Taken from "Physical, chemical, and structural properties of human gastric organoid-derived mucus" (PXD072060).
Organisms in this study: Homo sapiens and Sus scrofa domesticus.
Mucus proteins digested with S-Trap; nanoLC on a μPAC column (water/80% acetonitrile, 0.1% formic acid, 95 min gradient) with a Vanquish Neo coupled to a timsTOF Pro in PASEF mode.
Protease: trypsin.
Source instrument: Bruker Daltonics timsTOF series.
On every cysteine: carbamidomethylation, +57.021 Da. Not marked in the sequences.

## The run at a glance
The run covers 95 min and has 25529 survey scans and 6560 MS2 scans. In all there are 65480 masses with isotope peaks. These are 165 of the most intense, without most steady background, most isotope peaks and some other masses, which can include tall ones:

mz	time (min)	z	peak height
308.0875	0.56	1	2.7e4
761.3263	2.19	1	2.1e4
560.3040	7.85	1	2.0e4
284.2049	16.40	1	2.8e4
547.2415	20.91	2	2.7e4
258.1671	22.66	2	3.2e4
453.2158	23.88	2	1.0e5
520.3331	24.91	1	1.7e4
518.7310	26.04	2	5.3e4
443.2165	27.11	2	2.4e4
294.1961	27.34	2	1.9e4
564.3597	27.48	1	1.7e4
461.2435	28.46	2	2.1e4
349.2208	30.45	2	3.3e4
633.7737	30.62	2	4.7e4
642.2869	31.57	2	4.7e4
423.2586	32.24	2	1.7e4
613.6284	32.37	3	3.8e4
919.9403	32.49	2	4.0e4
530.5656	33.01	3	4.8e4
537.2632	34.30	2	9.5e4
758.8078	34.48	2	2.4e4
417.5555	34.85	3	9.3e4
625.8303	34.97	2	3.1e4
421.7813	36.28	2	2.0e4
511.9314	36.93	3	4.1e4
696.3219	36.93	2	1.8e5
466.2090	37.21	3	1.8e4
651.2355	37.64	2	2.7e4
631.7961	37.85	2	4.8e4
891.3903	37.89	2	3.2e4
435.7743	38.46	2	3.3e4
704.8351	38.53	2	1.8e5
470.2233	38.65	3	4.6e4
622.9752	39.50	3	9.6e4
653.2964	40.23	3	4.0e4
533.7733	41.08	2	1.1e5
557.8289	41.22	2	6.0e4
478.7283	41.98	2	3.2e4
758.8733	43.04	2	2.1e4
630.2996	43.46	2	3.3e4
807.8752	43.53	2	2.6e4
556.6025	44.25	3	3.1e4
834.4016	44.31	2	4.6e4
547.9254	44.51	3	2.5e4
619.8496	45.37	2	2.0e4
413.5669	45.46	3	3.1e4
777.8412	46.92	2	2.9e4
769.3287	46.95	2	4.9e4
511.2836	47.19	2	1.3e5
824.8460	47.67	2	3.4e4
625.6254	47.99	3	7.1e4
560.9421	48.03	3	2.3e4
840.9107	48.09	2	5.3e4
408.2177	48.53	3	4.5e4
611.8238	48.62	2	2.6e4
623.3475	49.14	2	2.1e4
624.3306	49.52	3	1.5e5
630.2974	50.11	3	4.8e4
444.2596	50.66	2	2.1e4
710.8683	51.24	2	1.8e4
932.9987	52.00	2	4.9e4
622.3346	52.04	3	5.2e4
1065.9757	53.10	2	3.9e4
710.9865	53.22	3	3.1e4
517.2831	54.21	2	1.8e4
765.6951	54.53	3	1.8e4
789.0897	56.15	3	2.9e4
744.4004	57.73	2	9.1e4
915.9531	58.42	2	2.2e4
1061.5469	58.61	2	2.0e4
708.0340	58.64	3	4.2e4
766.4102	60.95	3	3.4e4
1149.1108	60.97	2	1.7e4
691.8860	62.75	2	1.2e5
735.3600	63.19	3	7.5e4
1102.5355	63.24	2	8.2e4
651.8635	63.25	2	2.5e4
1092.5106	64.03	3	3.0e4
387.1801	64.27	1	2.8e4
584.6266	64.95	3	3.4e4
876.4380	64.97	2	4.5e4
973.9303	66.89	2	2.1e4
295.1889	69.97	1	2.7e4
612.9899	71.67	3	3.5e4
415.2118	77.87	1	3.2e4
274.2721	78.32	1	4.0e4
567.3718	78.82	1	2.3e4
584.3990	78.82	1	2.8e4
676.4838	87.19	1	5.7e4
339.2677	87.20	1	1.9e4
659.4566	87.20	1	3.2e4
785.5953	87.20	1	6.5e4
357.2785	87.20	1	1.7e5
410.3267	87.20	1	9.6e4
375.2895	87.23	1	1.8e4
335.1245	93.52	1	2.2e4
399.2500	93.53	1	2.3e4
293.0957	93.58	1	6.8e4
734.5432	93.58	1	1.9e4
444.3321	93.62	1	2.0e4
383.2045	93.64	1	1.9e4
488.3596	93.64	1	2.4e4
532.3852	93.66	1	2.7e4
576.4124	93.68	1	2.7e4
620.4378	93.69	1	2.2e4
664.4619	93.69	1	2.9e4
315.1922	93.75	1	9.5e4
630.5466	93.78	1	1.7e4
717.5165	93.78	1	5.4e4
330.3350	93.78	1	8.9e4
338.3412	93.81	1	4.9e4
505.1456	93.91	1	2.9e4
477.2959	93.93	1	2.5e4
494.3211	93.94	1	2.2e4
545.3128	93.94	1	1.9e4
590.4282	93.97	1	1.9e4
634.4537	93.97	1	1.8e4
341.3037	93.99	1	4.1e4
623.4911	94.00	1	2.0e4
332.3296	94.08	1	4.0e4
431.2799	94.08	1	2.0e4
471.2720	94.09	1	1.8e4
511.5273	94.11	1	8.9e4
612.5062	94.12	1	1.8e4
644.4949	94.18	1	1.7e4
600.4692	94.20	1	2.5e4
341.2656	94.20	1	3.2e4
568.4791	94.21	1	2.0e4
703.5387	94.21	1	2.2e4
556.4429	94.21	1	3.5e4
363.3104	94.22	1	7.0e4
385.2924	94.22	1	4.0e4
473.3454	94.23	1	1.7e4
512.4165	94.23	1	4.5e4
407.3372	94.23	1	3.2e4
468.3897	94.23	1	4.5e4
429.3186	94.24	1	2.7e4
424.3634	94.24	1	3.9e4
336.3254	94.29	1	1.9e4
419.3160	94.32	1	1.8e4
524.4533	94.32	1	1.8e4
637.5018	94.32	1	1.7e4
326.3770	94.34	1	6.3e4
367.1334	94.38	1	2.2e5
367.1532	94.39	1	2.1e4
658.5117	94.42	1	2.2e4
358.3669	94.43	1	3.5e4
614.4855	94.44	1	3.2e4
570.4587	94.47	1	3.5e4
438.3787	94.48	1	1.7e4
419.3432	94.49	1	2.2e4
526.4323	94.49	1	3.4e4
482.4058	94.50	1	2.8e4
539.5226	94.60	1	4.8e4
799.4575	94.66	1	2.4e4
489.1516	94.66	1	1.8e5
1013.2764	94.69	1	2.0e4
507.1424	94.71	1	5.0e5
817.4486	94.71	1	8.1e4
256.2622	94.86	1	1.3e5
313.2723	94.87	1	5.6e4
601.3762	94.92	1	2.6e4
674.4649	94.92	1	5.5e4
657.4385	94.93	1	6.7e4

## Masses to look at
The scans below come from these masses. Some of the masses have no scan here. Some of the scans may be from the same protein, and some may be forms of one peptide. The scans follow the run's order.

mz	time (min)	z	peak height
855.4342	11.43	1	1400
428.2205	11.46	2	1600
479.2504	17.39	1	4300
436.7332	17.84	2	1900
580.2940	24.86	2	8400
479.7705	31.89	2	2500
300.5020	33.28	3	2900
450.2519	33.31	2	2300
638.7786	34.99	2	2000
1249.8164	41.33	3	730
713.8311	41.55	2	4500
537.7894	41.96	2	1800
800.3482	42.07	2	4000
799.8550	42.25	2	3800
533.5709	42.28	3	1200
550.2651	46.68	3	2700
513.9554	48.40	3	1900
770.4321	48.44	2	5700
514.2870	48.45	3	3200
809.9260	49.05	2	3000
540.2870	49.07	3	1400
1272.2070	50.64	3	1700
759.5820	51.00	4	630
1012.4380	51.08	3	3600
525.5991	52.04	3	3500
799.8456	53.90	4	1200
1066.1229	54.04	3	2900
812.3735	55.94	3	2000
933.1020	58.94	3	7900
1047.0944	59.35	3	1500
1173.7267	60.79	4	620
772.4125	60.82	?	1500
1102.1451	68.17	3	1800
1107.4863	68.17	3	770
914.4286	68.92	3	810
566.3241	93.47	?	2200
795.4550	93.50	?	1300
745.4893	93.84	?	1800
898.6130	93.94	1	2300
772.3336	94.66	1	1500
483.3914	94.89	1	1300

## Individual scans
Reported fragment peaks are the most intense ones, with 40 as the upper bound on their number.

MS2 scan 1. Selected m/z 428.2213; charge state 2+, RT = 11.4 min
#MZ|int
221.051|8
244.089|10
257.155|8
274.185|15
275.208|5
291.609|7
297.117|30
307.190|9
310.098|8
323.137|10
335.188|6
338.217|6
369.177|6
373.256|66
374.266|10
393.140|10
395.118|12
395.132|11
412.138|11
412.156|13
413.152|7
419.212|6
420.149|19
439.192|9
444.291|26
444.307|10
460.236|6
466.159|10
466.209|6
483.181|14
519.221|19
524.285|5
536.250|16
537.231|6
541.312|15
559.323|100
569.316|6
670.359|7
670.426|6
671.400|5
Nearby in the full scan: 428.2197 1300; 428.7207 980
Peak identities: 244.09 (internal QD); 274.19 (y2); 297.12 (b3); 335.19 (y6-H2O^2); 373.26 (y3); 395.12 (b4-NH3); 419.21 (prec-H2O^2); 444.29 (y4); 466.16 (b5-NH3); 483.18 (b5); 541.31 (y5-H2O); 559.32 (y5); 670.36 (y6-NH3)
Call: [-17.0265]-QGQDAVVR - 0.95
From: Fc gamma binding protein (FCGBP, A0A8D1ZJ65, Sus scrofa)

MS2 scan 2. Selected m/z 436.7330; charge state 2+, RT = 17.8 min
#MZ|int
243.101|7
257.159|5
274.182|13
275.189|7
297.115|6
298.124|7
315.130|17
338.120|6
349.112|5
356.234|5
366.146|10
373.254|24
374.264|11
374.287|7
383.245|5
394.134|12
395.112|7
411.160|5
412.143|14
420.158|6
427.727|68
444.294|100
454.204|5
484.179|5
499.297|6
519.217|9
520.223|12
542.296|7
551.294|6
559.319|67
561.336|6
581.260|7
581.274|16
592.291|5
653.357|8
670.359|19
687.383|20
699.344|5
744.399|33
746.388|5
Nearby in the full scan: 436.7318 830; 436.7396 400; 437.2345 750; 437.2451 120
Compared with scan 1, the neutral mass is about 17.02 Da heavier. Shared peaks include that scan's y2, y3, y4 and y5.
Peak identities: 257.16 (y2-NH3); 274.18 (y2); 297.12 (b3-NH3); 315.13 (internal QDA); 356.23 (y3-NH3); 373.25 (y3); 411.16 (b4-H2O); 412.14 (b4-NH3); 427.73 (prec-H2O^2); 444.29 (y4); 542.30 (y5-NH3); 559.32 (y5); 581.27 (b6-H2O); 670.36 (y6-NH3); 687.38 (y6); 744.40 (y7)
Call: QGQDAVVR - 0.99
From: Fc gamma binding protein (FCGBP, A0A8D1ZJ65, Sus scrofa)

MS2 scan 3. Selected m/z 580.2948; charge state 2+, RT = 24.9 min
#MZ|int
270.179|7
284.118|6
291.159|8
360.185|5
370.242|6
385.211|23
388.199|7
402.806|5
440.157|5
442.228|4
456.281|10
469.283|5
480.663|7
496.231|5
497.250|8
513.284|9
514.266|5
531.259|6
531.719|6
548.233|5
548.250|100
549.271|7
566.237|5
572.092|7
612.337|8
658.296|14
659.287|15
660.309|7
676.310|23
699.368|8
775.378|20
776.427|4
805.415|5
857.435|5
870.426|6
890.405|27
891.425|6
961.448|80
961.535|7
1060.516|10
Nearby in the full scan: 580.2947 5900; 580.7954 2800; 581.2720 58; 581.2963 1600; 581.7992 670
Peak identities: 270.18 (b3); 385.21 (b4); 388.20 (y7^2); 548.25 (y5); 612.34 (b6); 658.30 (y6-H2O); 659.29 (y6-NH3); 676.31 (y6); 775.38 (y7); 890.41 (y8); 961.45 (y9); 1060.52 (y10)
Call: VVADVQPCSGK - 0.99
From: Fc gamma binding protein (FCGBP, A0A8D1ZJ65, Sus scrofa)

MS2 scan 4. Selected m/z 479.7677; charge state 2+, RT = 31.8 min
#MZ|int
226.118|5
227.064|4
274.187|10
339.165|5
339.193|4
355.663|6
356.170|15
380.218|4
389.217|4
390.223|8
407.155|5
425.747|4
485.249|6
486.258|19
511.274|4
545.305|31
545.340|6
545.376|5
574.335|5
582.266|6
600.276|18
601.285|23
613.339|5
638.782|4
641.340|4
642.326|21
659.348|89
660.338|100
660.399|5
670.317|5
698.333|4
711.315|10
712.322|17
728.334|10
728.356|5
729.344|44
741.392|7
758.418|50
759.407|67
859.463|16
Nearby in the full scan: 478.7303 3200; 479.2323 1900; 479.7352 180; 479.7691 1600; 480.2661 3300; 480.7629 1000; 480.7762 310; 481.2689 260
Peak identities: 274.19 (y2); 389.22 (y3); 545.31 (y5); 641.34 (y6-H2O); 642.33 (y6-NH3); 659.35 (y6); 741.39 (y7-NH3); 758.42 (y7); 859.46 (y8)
Call: VTVNGVDVR - 0.99
From: Fc gamma binding protein (FCGBP, A0A8D1ZJ65, Sus scrofa)

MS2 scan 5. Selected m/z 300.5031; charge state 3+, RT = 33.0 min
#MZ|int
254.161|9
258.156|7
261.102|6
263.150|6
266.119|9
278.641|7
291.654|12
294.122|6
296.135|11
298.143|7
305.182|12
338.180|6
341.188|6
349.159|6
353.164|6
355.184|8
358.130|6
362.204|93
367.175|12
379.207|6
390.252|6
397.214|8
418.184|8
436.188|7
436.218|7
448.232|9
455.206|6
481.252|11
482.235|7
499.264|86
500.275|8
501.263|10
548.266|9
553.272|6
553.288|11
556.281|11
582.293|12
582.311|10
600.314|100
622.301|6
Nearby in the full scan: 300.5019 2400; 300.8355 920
Peak identities: 291.65 (y6-H2O^2); 296.14 (internal THG); 305.18 (y3); 338.18 (internal VTH); 341.19 (y7-H2O^2); 362.20 (y4); 367.18 (internal THGA); 481.25 (y5-H2O); 482.24 (y5-NH3); 499.26 (y5); 582.29 (y6-H2O); 600.31 (y6)
Call: LSVTHGASK - 0.90
From: Fc gamma binding protein (FCGBP, A0A8D1ZJ65, Sus scrofa)

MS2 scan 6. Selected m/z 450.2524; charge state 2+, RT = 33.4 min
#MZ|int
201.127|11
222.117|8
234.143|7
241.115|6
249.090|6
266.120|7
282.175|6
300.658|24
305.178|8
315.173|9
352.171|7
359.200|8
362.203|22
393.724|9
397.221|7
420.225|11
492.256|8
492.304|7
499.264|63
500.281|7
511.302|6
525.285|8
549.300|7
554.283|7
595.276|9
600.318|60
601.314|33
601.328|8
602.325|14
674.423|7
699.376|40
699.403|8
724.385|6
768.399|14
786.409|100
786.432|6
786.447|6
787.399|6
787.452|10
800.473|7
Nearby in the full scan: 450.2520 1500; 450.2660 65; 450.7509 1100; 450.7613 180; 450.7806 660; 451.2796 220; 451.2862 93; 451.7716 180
The same neutral mass as scan 5, at another charge and at about the same time. Shared peaks include that scan's y3, y4, y5 and y6.
Peak identities: 201.13 (b2); 234.14 (y2); 300.66 (y6^2); 305.18 (y3); 362.20 (y4); 499.26 (y5); 600.32 (y6); 699.38 (y7); 768.40 (y8-H2O); 786.41 (y8)
Call: LSVTHGASK - 0.99
From: Fc gamma binding protein (FCGBP, A0A8D1ZJ65, Sus scrofa)

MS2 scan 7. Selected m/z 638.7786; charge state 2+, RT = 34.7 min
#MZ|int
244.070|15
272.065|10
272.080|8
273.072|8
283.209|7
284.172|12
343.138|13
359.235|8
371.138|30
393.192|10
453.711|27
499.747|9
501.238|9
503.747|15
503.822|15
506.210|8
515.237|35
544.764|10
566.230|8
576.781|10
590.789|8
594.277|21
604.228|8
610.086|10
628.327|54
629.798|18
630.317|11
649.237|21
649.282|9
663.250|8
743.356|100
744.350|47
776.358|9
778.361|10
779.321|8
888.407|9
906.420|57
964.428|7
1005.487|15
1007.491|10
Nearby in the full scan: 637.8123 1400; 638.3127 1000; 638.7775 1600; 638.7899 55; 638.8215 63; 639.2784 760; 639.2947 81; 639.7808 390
Peak identities: 272.07 (b2); 284.17 (y2); 343.14 (a3); 371.14 (b3); 453.71 (y7^2); 515.24 (y4); 628.33 (y5); 649.24 (b5); 743.36 (y6); 888.41 (y7-H2O); 906.42 (y7); 1005.49 (y8)
Call: [-17.0265]-QCVYDLCAHK - 0.99
From: Fc gamma binding protein (FCGBP, A0A8D1ZJ65, Sus scrofa)

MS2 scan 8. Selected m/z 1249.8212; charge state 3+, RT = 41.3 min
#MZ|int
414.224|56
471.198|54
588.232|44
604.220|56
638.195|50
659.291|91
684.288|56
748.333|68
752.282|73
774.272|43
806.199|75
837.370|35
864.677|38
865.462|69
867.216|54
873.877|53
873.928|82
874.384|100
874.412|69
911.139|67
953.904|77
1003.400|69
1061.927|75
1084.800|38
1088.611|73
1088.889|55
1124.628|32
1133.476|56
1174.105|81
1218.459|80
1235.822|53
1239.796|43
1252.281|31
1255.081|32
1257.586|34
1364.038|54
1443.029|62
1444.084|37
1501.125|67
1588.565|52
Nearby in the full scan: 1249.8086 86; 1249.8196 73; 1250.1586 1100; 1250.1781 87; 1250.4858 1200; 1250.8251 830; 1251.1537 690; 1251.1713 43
Peak identities: 659.29 (y11^2); 748.33 (y6); 873.88 (y15^2); 874.38 (y15^2 iso1); 953.90 (y16^2)
Call: LDDEDYLCEDGCQNNCPACTPDQTQHYEGSR - 0.60; else another sequence or form - 0.40
From: Fc gamma binding protein (FCGBP, A0A8D1ZJ65, Sus scrofa), if the peptide is right

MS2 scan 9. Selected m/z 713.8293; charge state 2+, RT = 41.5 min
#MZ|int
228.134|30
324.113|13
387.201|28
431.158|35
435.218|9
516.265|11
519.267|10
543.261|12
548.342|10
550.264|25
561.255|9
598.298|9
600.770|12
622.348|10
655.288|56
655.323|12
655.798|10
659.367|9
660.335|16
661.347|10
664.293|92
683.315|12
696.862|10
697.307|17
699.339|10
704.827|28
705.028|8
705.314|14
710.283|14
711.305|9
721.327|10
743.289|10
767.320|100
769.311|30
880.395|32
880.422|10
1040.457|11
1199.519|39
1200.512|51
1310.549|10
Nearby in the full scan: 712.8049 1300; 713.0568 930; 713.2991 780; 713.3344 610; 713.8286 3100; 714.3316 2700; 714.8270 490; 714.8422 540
Peak identities: 228.13 (b2); 387.20 (y3); 550.26 (y4); 655.29 (y11-H2O^2); 660.34 (b6); 664.29 (y11^2); 699.34 (b7-H2O); 704.83 (prec-H2O^2); 705.31 (prec-NH3^2); 710.28 (y5); 767.32 (y6); 880.40 (y7); 1040.46 (b9); 1199.52 (y10); 1200.51 (y10 iso1); 1310.55 (y11-NH3)
Call: VQN[+0.9840]GFLGCYPDR - 0.95
From: Fc gamma binding protein (FCGBP, A0A8D1ZJ65, Sus scrofa)

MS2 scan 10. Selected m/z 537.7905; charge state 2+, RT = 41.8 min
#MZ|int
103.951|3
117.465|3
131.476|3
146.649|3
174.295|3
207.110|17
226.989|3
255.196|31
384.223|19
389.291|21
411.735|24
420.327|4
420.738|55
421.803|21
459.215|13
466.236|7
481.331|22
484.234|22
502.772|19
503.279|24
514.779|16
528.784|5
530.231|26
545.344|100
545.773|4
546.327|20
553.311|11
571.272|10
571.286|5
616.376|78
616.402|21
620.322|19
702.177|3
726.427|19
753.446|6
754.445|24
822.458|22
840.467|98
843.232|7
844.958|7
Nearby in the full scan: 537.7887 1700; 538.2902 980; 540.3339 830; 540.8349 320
Peak identities: 207.11 (a2); 411.74 (y8-H2O^2); 420.74 (y8^2); 528.78 (prec-H2O^2); 530.23 (b5); 545.34 (y5); 616.38 (y6); 753.45 (y7); 822.46 (y8-H2O); 840.47 (y8)
Call: AYSHAVSLAR - 0.90
From: Fc gamma binding protein (FCGBP, A0A8D1ZJ65, Sus scrofa)

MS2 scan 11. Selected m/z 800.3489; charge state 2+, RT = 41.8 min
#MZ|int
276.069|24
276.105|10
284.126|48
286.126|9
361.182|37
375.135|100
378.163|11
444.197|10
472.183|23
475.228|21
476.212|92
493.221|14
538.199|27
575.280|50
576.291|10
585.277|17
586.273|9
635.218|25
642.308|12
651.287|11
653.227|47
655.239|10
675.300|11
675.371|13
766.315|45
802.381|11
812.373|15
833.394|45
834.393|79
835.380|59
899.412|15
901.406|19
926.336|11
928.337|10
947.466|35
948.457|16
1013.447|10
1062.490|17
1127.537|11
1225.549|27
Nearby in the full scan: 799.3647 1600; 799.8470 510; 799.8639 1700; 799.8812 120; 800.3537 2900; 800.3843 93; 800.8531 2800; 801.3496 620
Peak identities: 276.07 (b2); 361.18 (y3); 375.14 (b3); 476.21 (y4); 538.20 (b4); 575.28 (y5); 635.22 (b5-H2O); 653.23 (b5); 766.32 (b6); 834.39 (y7); 926.34 (b7); 947.47 (y8); 1062.49 (y9); 1225.55 (y10)
Call: DCVYDLCVVN[+0.9840]GER - 0.98
From: Fc gamma binding protein (FCGBP, A0A8D1ZJ65, Sus scrofa)

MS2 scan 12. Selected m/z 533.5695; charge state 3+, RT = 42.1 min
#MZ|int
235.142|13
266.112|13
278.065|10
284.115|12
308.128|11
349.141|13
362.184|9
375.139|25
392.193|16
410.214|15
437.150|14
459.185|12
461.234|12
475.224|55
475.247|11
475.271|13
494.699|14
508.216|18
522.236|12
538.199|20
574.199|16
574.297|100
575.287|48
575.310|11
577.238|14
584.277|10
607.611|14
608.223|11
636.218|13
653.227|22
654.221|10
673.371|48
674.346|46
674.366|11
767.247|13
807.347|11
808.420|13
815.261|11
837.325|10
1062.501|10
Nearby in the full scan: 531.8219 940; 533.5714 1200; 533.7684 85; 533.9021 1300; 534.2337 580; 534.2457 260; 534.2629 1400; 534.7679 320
Compared with scan 11, the neutral mass is about 1.00 Da lighter. Recurring here: that scan's b3, b4 and b5. Moved by the same mass: scan 11's y4 to 475.22, y5 to 574.30.
Peak identities: 375.14 (b3); 475.22 (y4); 538.20 (b4); 574.30 (y5); 653.23 (b5); 673.37 (y6)
Call: DCVYDLCVVNGER - 0.99
From: Fc gamma binding protein (FCGBP, A0A8D1ZJ65, Sus scrofa)

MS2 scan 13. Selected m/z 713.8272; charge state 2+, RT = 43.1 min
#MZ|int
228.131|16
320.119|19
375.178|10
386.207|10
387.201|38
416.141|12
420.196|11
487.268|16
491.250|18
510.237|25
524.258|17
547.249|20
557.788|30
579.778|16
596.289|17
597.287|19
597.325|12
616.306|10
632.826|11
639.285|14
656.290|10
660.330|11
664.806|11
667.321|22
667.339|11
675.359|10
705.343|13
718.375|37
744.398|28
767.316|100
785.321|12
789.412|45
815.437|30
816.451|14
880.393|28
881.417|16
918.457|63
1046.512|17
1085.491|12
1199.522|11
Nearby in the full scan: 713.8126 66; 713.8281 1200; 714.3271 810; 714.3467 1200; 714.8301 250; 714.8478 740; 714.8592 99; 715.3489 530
The same precursor as scan 9, but 2 min later. Shared peaks include that scan's b2, b6, y3, y6, y7 and y10.
Peak identities: 228.13 (b2); 387.20 (y3); 547.25 (b5); 660.33 (b6); 767.32 (y6); 880.39 (y7); 1199.52 (y10)
Call: VQN[+0.9840]GFLGCYPDR - 0.55; else another sequence or form - 0.45
From: Fc gamma binding protein (FCGBP, A0A8D1ZJ65, Sus scrofa), if the peptide is right

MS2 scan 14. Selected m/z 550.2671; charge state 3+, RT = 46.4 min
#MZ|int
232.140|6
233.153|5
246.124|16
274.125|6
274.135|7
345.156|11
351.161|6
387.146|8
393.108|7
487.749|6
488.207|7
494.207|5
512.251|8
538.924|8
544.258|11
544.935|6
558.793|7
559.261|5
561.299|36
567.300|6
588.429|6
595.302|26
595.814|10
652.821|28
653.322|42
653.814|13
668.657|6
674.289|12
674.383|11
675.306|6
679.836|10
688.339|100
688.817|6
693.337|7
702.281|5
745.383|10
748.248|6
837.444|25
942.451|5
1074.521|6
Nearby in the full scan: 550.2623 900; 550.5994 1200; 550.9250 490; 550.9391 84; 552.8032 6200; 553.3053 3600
Peak identities: 232.14 (y2); 246.12 (a2); 274.13 (b2); 345.16 (b3); 487.75 (y8^2); 488.21 (b9^2); 544.26 (prec-H2O^3); 561.30 (y5); 595.30 (y11^2); 652.82 (y12^2); 653.32 (y12^2 iso1); 674.38 (y6); 688.34 (y13^2); 837.44 (y7)
Call: CLAN[+0.9840]GGTHYITLDGR - 0.99
From: Fc gamma binding protein (FCGBP, A0A8D1ZJ65, Sus scrofa)

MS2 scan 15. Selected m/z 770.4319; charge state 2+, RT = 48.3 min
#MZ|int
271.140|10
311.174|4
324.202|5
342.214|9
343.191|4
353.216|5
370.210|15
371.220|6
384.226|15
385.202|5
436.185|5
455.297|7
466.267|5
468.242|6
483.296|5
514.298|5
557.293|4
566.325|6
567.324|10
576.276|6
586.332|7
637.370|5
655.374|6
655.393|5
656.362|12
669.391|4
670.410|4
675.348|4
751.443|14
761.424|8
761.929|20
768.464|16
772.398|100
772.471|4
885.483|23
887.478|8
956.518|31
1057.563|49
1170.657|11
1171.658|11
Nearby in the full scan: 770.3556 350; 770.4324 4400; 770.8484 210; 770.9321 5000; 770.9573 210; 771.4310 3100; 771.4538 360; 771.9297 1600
Peak identities: 271.14 (b3); 342.21 (a4); 370.21 (b4); 384.23 (internal NGVL); 455.30 (a5); 466.27 (b5-NH3); 483.30 (b5); 566.33 (b6-H2O); 567.32 (b6-NH3); 576.28 (y6); 637.37 (b7-H2O); 655.37 (b7); 675.35 (y7); 751.44 (b8-NH3); 761.42 (prec-H2O^2); 761.93 (prec-NH3^2); 768.46 (b8); 772.40 (y8); 885.48 (y9); 956.52 (y10); 1057.56 (y11); 1170.66 (y12); 1171.66 (y12 iso1)
Call: VNGVLTALPVSEAGGR - 0.99
From: Fc gamma binding protein (FCGBP, A0A8D1ZJ65, Sus scrofa)

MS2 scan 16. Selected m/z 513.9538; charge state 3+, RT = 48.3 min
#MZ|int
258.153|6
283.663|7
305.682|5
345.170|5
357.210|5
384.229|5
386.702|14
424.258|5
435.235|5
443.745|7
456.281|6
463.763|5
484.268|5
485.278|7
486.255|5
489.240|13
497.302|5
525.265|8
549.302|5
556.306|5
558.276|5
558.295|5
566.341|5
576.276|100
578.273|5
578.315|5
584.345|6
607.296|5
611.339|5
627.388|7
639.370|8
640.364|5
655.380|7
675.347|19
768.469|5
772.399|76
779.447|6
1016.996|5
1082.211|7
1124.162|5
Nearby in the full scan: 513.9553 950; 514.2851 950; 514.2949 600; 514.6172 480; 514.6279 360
Same neutral mass as scan 15, at another charge and at about the same time. Shared peaks include that scan's b7, b8, y6, y7 and y8.
Peak identities: 384.23 (internal NGVL); 386.70 (y8^2); 489.24 (y5); 576.28 (y6); 584.35 (b6); 627.39 (a7); 655.38 (b7); 675.35 (y7); 768.47 (b8); 772.40 (y8)
Call: VNGVLTALPVSEAGGR - 0.90
From: Fc gamma binding protein (FCGBP, A0A8D1ZJ65, Sus scrofa)

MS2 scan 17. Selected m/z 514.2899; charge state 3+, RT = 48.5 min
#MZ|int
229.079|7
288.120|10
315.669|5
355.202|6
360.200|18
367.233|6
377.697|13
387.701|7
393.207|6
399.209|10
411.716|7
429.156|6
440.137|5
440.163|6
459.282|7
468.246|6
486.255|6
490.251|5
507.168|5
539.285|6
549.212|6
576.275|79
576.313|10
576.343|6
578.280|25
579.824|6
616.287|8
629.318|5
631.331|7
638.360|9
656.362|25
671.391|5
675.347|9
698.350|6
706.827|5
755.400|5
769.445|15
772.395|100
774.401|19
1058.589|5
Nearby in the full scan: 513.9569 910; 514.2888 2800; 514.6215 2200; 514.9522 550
Relative to scan 15, this peptide measures about 1.00 Da heavier. The peaks in common include scan 15's y6, y7 and y8. Shifted by that mass: that scan's b7 to 656.36, b8 to 769.45.
Peak identities: 288.12 (internal SEA); 360.20 (y4); 377.70 (y8-H2O^2); 576.28 (y6); 656.36 (b7); 675.35 (y7); 769.45 (b8); 772.40 (y8)
Call: VN[+0.9840]GVLTALPVSEAGGR - 0.80; else another sequence or form - 0.20
From: Fc gamma binding protein (FCGBP, A0A8D1ZJ65, Sus scrofa), if the peptide is right

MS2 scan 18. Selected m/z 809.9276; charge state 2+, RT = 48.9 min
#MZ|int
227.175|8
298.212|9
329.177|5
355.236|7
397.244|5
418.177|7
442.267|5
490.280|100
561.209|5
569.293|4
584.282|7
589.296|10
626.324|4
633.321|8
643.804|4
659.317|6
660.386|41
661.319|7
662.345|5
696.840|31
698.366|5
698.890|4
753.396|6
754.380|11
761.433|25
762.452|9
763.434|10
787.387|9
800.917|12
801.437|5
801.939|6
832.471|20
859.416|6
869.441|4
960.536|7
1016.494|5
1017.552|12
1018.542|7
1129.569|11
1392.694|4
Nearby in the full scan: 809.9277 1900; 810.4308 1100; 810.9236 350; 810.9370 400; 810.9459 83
Peak identities: 227.18 (b2); 298.21 (b3); 355.24 (b4); 442.27 (b5); 490.28 (y4); 584.28 (b6-H2O); 589.30 (y11^2); 659.32 (b7); 660.39 (y6); 661.32 (y13^2); 696.84 (y14^2); 761.43 (y7); 787.39 (b8); 800.92 (prec-H2O^2); 832.47 (y8); 960.54 (y9); 1016.49 (b11); 1017.55 (y10); 1129.57 (b12); 1392.69 (y14)
Call: LLAGSCGQATGLPAFR - 0.99
From: Fc gamma binding protein (FCGBP, A0A8D1ZJ65, Sus scrofa)

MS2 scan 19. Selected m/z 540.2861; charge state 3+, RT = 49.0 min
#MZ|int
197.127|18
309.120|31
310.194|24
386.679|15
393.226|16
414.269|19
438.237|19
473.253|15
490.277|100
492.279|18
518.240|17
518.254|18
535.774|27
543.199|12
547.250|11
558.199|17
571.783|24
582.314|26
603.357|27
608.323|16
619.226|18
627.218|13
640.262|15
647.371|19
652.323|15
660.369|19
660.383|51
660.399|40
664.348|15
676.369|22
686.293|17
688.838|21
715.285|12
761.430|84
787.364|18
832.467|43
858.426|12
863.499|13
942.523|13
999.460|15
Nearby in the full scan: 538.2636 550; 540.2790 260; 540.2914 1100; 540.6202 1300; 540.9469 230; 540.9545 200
The same neutral mass as scan 18, at another charge and at about the same time. Recurring here: scan 18's y4, y6, y7 and y8.
Peak identities: 393.23 (y3); 473.25 (y4-NH3); 490.28 (y4); 603.36 (y5); 652.32 (y13-H2O^2); 660.38 (y6); 761.43 (y7); 832.47 (y8); 942.52 (y9-H2O); 999.46 (b11-NH3)
Call: LLAGSCGQATGLPAFR - 0.90
From: Fc gamma binding protein (FCGBP, A0A8D1ZJ65, Sus scrofa)

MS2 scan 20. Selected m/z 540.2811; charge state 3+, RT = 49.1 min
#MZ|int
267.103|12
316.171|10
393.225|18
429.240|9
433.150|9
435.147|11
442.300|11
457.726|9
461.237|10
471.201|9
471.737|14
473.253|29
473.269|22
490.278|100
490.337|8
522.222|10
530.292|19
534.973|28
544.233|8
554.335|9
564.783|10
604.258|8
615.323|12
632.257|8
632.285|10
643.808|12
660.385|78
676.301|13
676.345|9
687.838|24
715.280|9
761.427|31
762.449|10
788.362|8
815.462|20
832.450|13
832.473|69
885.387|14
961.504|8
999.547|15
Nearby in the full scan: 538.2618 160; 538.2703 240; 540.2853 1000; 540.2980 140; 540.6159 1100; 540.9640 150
The same precursor as scan 19 and at about the same time. The peaks in common include that scan's y3, y4, y6, y7 and y8.
Peak identities: 393.23 (y3); 433.15 (internal SCGQ); 473.25 (y4-NH3); 490.28 (y4); 660.39 (y6); 687.84 (y14-H2O^2); 761.43 (y7); 832.47 (y8); 999.55 (y10-H2O)
Call: LLAGSCGQATGLPAFR - 0.90
From: Fc gamma binding protein (FCGBP, A0A8D1ZJ65, Sus scrofa)

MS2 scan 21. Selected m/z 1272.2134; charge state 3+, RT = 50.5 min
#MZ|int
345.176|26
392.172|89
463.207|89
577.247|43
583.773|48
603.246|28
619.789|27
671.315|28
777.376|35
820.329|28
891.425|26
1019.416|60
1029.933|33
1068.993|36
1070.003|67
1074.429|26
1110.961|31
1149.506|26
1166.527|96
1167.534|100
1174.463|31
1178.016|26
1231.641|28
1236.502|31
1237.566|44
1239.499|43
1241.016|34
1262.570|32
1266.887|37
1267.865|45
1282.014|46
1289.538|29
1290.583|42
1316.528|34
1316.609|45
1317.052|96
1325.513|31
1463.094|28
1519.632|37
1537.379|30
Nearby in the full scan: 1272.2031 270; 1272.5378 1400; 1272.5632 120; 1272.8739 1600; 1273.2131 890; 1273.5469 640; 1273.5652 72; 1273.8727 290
Peak identities: 392.17 (y3); 463.21 (y4); 577.25 (y5); 583.77 (y10^2); 777.38 (y7); 1019.42 (b10); 1068.99 (y19^2); 1149.51 (y10-NH3); 1166.53 (y10); 1167.53 (y10 iso1); 1237.57 (y11); 1463.09 (y27^2)
Call: VPGSSQSCSEGCGPAGCPVCLAEETAPYESLNACGR - 0.90
From: Fc gamma binding protein (FCGBP, A0A8D1ZJ65, Sus scrofa)

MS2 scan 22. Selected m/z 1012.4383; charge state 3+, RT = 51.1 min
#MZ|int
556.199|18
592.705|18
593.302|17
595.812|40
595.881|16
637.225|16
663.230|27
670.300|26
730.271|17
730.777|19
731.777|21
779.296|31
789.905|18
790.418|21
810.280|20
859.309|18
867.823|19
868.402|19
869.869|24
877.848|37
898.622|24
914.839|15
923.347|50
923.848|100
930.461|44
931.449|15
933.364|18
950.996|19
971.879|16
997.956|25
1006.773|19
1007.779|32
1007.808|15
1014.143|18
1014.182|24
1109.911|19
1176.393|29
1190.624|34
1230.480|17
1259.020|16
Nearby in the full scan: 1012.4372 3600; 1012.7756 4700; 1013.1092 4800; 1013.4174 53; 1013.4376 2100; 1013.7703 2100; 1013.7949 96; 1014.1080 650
Peak identities: 595.81 (y11^2); 637.23 (b11^2); 663.23 (b6); 670.30 (internal PGQVCQ); 779.30 (b14^2); 859.31 (b15^2); 914.84 (b16-NH3^2); 923.35 (b16^2); 923.85 (b16^2 iso1); 930.46 (y17^2); 971.88 (b17^2); 1006.77 (prec-NH3^3); 1176.39 (b10); 1190.62 (y11)
Call: GMACQDHSCEPGQVCQPSEGVLSCITK - 0.90
From: Fc gamma binding protein (FCGBP, A0A8D1ZJ65, Sus scrofa)

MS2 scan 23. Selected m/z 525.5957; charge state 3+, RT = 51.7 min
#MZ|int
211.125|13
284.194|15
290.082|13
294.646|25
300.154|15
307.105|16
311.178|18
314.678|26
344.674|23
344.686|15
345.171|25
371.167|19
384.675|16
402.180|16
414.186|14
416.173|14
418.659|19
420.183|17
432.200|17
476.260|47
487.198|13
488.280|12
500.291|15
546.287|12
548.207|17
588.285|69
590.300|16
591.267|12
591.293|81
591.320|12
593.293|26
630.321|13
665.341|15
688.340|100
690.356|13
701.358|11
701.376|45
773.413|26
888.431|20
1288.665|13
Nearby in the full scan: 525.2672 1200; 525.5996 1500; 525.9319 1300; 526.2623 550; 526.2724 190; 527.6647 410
Peak identities: 284.19 (internal GIL); 290.08 (internal EC); 294.65 (b5^2); 300.15 (internal LAD); 344.67 (y6^2); 402.18 (y7^2); 476.26 (y4); 588.29 (b5); 591.29 (y5); 688.34 (y6); 701.36 (b6)
Call: KECGILADPN[+0.9840]GPFR - 0.90
From: Fc gamma binding protein (FCGBP, A0A8D1ZJ65, Sus scrofa)

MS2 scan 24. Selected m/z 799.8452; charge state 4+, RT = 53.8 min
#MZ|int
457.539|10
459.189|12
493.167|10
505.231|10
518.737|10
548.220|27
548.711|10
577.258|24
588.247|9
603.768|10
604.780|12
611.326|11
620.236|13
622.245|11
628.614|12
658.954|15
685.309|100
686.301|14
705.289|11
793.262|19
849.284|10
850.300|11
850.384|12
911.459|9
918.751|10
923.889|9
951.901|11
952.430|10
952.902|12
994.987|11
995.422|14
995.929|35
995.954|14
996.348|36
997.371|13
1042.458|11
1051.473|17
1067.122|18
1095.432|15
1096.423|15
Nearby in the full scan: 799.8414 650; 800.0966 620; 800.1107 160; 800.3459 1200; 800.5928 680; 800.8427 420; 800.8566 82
Peak identities: 577.26 (y15^3); 611.33 (y5); 685.31 (y12^2); 849.28 (b8); 996.35 (b9); 1042.46 (y19-H2O^2); 1051.47 (y19^2); 1095.43 (b10)
Call: EGCVCDAGFVLSGDTCVPVGQCGCLHEGR - 0.60; else another sequence or form - 0.40
From: Fc gamma binding protein (FCGBP, A0A8D1ZJ65, Sus scrofa), if the peptide is right

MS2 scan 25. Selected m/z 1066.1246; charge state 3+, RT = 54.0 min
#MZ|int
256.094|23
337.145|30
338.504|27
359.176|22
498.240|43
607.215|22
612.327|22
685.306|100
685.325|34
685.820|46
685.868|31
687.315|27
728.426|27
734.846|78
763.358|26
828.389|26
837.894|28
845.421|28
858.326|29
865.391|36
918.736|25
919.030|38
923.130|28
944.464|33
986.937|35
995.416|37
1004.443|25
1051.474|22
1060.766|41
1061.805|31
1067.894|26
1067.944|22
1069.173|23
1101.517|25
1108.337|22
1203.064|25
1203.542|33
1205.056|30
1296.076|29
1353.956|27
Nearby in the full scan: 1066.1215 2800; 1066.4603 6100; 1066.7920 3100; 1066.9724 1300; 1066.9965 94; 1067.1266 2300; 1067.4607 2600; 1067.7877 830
Peak identities: 498.24 (y4); 685.31 (y12^2); 734.85 (y13^2); 828.39 (y7); 865.39 (y15^2); 1051.47 (y19^2); 1203.06 (y22^2); 1296.08 (y24^2)
Call: EGCVCDAGFVLSGDTCVPVGQCGCLHEGR - 0.90
From: Fc gamma binding protein (FCGBP, A0A8D1ZJ65, Sus scrofa)

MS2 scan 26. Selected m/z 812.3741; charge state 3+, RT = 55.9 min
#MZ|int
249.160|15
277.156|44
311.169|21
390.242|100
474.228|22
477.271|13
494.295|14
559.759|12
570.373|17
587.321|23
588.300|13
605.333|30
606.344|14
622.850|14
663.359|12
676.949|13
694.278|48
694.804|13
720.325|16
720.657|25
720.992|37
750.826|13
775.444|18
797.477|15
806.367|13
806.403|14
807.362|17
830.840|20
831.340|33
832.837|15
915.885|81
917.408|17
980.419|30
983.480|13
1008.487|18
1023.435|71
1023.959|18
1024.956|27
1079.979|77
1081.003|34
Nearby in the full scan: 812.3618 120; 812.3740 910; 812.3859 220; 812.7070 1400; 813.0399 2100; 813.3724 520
Peak identities: 249.16 (a2); 277.16 (b2); 390.24 (b3); 477.27 (b4); 587.32 (b5-H2O); 588.30 (b5-NH3); 605.33 (b5); 694.28 (y12^2); 720.33 (y19^3); 720.66 (y19^3 iso1); 720.99 (y19^3 iso2); 750.83 (y13^2); 775.44 (b7); 806.37 (prec-H2O^3); 830.84 (y14^2); 831.34 (y14^2 iso1); 915.89 (y16^2); 1023.44 (y18^2); 1079.98 (y19^2)
Call: YLLSQGICIPVQDCGCSHDGR - 0.90
From: Fc gamma binding protein (FCGBP, A0A8D1ZJ65, Sus scrofa)

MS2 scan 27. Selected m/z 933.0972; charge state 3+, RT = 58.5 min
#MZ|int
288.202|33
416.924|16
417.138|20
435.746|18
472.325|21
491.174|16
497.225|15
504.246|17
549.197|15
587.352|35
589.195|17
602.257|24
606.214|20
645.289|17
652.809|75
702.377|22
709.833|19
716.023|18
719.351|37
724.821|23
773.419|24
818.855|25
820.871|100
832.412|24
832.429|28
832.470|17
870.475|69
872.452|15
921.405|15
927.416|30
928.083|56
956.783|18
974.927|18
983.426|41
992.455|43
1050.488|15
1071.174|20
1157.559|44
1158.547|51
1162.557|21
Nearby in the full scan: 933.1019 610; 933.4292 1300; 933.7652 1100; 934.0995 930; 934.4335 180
Peak identities: 288.20 (y2); 435.75 (y8^2); 472.33 (y4); 491.17 (internal CGLC); 504.25 (b5); 587.35 (y5); 652.81 (y12^2); 702.38 (y6); 709.83 (y13^2); 773.42 (y7); 832.41 (b9); 870.48 (y8); 927.42 (prec-NH3^3); 974.93 (y18-NH3^2); 983.43 (y18^2); 992.46 (b10); 1157.56 (y11); 1162.56 (b12)
Call: VPGSYSGALCGLCGNFN[+0.9840]GDPADDLALR - 0.95
From: Fc gamma binding protein (FCGBP, A0A8D1ZJ65, Sus scrofa)

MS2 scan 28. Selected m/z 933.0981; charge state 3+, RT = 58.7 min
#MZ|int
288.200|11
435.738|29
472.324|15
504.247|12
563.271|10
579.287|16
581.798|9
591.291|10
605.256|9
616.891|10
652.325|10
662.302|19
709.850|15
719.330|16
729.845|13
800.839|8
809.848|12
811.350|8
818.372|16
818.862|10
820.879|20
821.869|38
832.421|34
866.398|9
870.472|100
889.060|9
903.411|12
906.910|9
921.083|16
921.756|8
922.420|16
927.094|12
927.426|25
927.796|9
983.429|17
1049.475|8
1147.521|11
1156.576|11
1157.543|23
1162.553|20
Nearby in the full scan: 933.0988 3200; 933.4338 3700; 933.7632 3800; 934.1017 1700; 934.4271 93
The same precursor as scan 27 and at about the same time. Recurring here: scan 27's b9, b12, y2, y4, y8, y8^2, y11 and y18^2.
Peak identities: 288.20 (y2); 435.74 (y8^2); 472.32 (y4); 504.25 (b5); 719.33 (b8); 809.85 (y15-NH3^2); 832.42 (b9); 866.40 (y16-NH3^2); 870.47 (y8); 903.41 (y17^2); 927.09 (prec-H2O^3); 927.43 (prec-NH3^3); 983.43 (y18^2); 1049.48 (b11); 1147.52 (y22^2); 1157.54 (y11); 1162.55 (b12)
Call: VPGSYSGALCGLCGNFN[+0.9840]GDPADDLALR - 0.85; else another sequence or form - 0.15
From: Fc gamma binding protein (FCGBP, A0A8D1ZJ65, Sus scrofa)

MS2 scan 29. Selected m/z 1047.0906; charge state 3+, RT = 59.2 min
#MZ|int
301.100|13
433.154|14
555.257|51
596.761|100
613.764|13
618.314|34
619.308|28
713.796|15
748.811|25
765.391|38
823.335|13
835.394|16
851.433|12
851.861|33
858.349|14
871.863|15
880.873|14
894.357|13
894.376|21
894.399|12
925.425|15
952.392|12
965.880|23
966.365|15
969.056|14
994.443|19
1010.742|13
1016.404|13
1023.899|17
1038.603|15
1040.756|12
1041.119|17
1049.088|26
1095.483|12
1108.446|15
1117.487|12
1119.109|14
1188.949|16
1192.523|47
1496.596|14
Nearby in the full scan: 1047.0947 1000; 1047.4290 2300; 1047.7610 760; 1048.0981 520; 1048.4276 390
Peak identities: 433.15 (internal CQGS); 555.26 (b5); 596.76 (y10^2); 618.31 (y5); 748.81 (y13^2); 765.39 (b7); 925.43 (b8); 1095.48 (y9); 1192.52 (y10); 1496.60 (y13)
Call: VPGWDPLCWDECQGSCPTCSEDNLEK - 0.90
From: Fc gamma binding protein (FCGBP, A0A8D1ZJ65, Sus scrofa)

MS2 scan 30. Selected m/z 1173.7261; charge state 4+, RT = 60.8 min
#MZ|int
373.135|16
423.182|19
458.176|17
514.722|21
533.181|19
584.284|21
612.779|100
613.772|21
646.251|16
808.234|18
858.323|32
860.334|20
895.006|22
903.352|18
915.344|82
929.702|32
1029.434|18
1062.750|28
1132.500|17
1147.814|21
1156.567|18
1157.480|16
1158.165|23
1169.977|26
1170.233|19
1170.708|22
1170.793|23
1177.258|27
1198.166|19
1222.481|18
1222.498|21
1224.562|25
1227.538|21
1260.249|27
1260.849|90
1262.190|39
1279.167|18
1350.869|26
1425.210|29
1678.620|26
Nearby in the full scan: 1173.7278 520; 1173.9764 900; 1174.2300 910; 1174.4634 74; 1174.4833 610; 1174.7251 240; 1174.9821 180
Peak identities: 373.14 (b3); 458.18 (y8^2); 514.72 (y9^2); 533.18 (internal PMSCG); 584.28 (internal PVLGGC); 612.78 (y11^2); 646.25 (b5); 858.32 (y7); 915.34 (y8); 1279.17 (y33^3); 1350.87 (b35^3)
Call: NEELCPLSCPPHSHYEECSYGCPMSCGDLPVLGGCGYNCK as its M+1 isotope - 0.60; else another sequence or form - 0.40
From: Fc gamma binding protein (FCGBP, A0A8D1ZJ65, Sus scrofa), if the peptide is right

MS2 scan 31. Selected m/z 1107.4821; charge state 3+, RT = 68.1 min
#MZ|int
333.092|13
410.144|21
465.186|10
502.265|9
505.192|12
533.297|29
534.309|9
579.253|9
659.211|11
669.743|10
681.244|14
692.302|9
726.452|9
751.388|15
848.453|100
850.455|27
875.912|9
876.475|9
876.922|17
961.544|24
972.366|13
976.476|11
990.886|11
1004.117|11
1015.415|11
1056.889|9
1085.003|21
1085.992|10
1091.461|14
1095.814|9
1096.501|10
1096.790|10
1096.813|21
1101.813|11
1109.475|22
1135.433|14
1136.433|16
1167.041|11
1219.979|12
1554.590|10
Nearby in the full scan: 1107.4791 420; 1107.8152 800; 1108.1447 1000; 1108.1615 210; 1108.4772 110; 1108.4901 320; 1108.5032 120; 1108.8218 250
Peak identities: 410.14 (b3); 502.27 (internal PAFSV); 533.30 (y5); 681.24 (b6-H2O); 751.39 (y7); 848.45 (y8); 875.91 (y16^2); 961.54 (y9); 972.37 (b8); 1135.43 (b9); 1136.43 (b9 iso1)
Call: YDMMGTCLYSM[+15.9949]AELCGNDETLPAFSVEAK as its M+1 isotope - 0.85; else another sequence or form - 0.15
From: Fc gamma binding protein (FCGBP, A0A8D1ZJ65, Sus scrofa)

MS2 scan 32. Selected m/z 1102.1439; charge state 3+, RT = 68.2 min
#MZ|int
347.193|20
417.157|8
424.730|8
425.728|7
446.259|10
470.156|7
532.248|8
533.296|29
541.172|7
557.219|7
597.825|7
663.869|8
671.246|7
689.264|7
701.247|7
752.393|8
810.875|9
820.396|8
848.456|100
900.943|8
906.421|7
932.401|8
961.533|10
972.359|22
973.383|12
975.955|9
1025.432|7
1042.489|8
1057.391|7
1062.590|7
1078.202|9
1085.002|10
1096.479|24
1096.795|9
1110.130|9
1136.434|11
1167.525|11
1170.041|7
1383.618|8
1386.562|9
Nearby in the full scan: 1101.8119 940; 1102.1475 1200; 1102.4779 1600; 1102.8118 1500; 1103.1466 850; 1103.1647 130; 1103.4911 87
Peak identities: 347.19 (y3); 424.73 (y8^2); 446.26 (y4); 533.30 (y5); 541.17 (b4); 810.88 (y15-NH3^2); 848.46 (y8); 961.53 (y9); 972.36 (b8); 975.96 (y18^2); 1062.59 (y10); 1085.00 (y20^2)
Call: YDMMGTCLYSMAELCGNDETLPAFSVEAK as its M+1 isotope - 0.85; else another sequence or form - 0.15
From: Fc gamma binding protein (FCGBP, A0A8D1ZJ65, Sus scrofa)

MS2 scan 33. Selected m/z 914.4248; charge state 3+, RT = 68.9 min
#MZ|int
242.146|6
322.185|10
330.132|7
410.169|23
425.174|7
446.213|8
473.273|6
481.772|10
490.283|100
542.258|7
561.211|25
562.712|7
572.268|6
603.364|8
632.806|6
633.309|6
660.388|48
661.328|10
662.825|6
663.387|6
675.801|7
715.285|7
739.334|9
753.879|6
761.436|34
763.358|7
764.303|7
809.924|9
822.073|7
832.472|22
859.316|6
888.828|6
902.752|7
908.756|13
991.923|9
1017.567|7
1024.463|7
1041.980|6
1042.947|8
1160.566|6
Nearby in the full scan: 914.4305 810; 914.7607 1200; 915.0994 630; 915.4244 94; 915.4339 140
Relative to scan 18, this peptide measures about 1122.41 Da heavier. Shared peaks include that scan's y4, y6, y7, y8, y10 and y13^2.
Peak identities: 322.19 (y2); 410.17 (b3); 490.28 (y4); 603.36 (y5); 632.81 (y12^2); 633.31 (y12^2 iso1); 660.39 (y6); 661.33 (y13^2); 761.44 (y7); 809.92 (y16^2); 832.47 (y8); 859.32 (b7); 908.76 (prec-NH3^3); 1017.57 (y10); 1160.57 (y11-NH3)
Call: FDFMGTCTYLLAGSCGQATGLPAFR - 0.99
From: Fc gamma binding protein (FCGBP, A0A8D1ZJ65, Sus scrofa)

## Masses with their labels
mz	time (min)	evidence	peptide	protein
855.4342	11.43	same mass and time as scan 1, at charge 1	[-17.0265]-QGQDAVVR	FCGBP
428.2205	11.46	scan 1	[-17.0265]-QGQDAVVR	FCGBP
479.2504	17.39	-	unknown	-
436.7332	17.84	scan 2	QGQDAVVR	FCGBP
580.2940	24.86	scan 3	VVADVQPCSGK	FCGBP
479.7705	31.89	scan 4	VTVNGVDVR	FCGBP
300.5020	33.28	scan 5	LSVTHGASK	FCGBP
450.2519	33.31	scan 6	LSVTHGASK	FCGBP
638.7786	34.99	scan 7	[-17.0265]-QCVYDLCAHK	FCGBP
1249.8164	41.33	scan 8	LDDEDYLCEDGCQNNCPACTPDQTQHYEGSR (uncertain)	FCGBP, if the peptide is right
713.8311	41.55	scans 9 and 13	VQN[+0.9840]GFLGCYPDR	FCGBP
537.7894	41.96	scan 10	AYSHAVSLAR	FCGBP
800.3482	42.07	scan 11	DCVYDLCVVN[+0.9840]GER	FCGBP
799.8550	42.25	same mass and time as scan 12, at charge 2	DCVYDLCVVNGER	FCGBP
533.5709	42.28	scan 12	DCVYDLCVVNGER	FCGBP
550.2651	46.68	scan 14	CLAN[+0.9840]GGTHYITLDGR	FCGBP
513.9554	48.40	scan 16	VNGVLTALPVSEAGGR	FCGBP
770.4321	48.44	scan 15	VNGVLTALPVSEAGGR	FCGBP
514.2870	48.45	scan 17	VN[+0.9840]GVLTALPVSEAGGR (uncertain)	FCGBP, if the peptide is right
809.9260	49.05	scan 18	LLAGSCGQATGLPAFR	FCGBP
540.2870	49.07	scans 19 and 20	LLAGSCGQATGLPAFR	FCGBP
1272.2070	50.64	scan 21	VPGSSQSCSEGCGPAGCPVCLAEETAPYESLNACGR	FCGBP
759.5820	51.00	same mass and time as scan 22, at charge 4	GMACQDHSCEPGQVCQPSEGVLSCITK	FCGBP
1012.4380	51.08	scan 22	GMACQDHSCEPGQVCQPSEGVLSCITK	FCGBP
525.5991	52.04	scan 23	KECGILADPN[+0.9840]GPFR	FCGBP
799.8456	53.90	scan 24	EGCVCDAGFVLSGDTCVPVGQCGCLHEGR (uncertain)	FCGBP, if the peptide is right
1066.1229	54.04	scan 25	EGCVCDAGFVLSGDTCVPVGQCGCLHEGR	FCGBP
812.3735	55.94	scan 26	YLLSQGICIPVQDCGCSHDGR	FCGBP
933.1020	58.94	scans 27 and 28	VPGSYSGALCGLCGNFN[+0.9840]GDPADDLALR	FCGBP
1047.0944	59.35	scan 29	VPGWDPLCWDECQGSCPTCSEDNLEK	FCGBP
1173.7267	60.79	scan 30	NEELCPLSCPPHSHYEECSYGCPMSCGDLPVLGGCGYNCK as its M+1 isotope (uncertain)	FCGBP, if the peptide is right
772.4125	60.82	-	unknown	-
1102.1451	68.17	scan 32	YDMMGTCLYSMAELCGNDETLPAFSVEAK as its M+1 isotope	FCGBP
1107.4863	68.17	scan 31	YDMMGTCLYSM[+15.9949]AELCGNDETLPAFSVEAK as its M+1 isotope	FCGBP
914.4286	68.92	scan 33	FDFMGTCTYLLAGSCGQATGLPAFR	FCGBP
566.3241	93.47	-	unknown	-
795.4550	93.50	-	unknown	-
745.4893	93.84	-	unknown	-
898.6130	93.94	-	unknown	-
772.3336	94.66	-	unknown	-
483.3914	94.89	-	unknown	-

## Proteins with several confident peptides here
- Scans 1, 2, 3, 4, 5, 6, 7, 9, 10, 11, 12, 14, 15, 16, 18, 19, 20, 21, 22, 23, 25, 26, 27, 28, 29, 31, 32 and 33: 20 peptides of Fc gamma binding protein (FCGBP, A0A8D1ZJ65, Sus scrofa). These scans cover residues 45-73, 92-101, 256-268, 406-417, 437-461, 522-529, 548-574, 620-633, 886-894, 1172-1198, 1312-1336, 1402-1427, 1925-1953, 2010-2024, 2171-2206, 2229-2238, 2315-2335 and 2431-2441 of its 2559 residues. Scans 8, 13, 17, 24 and 30 may belong here too.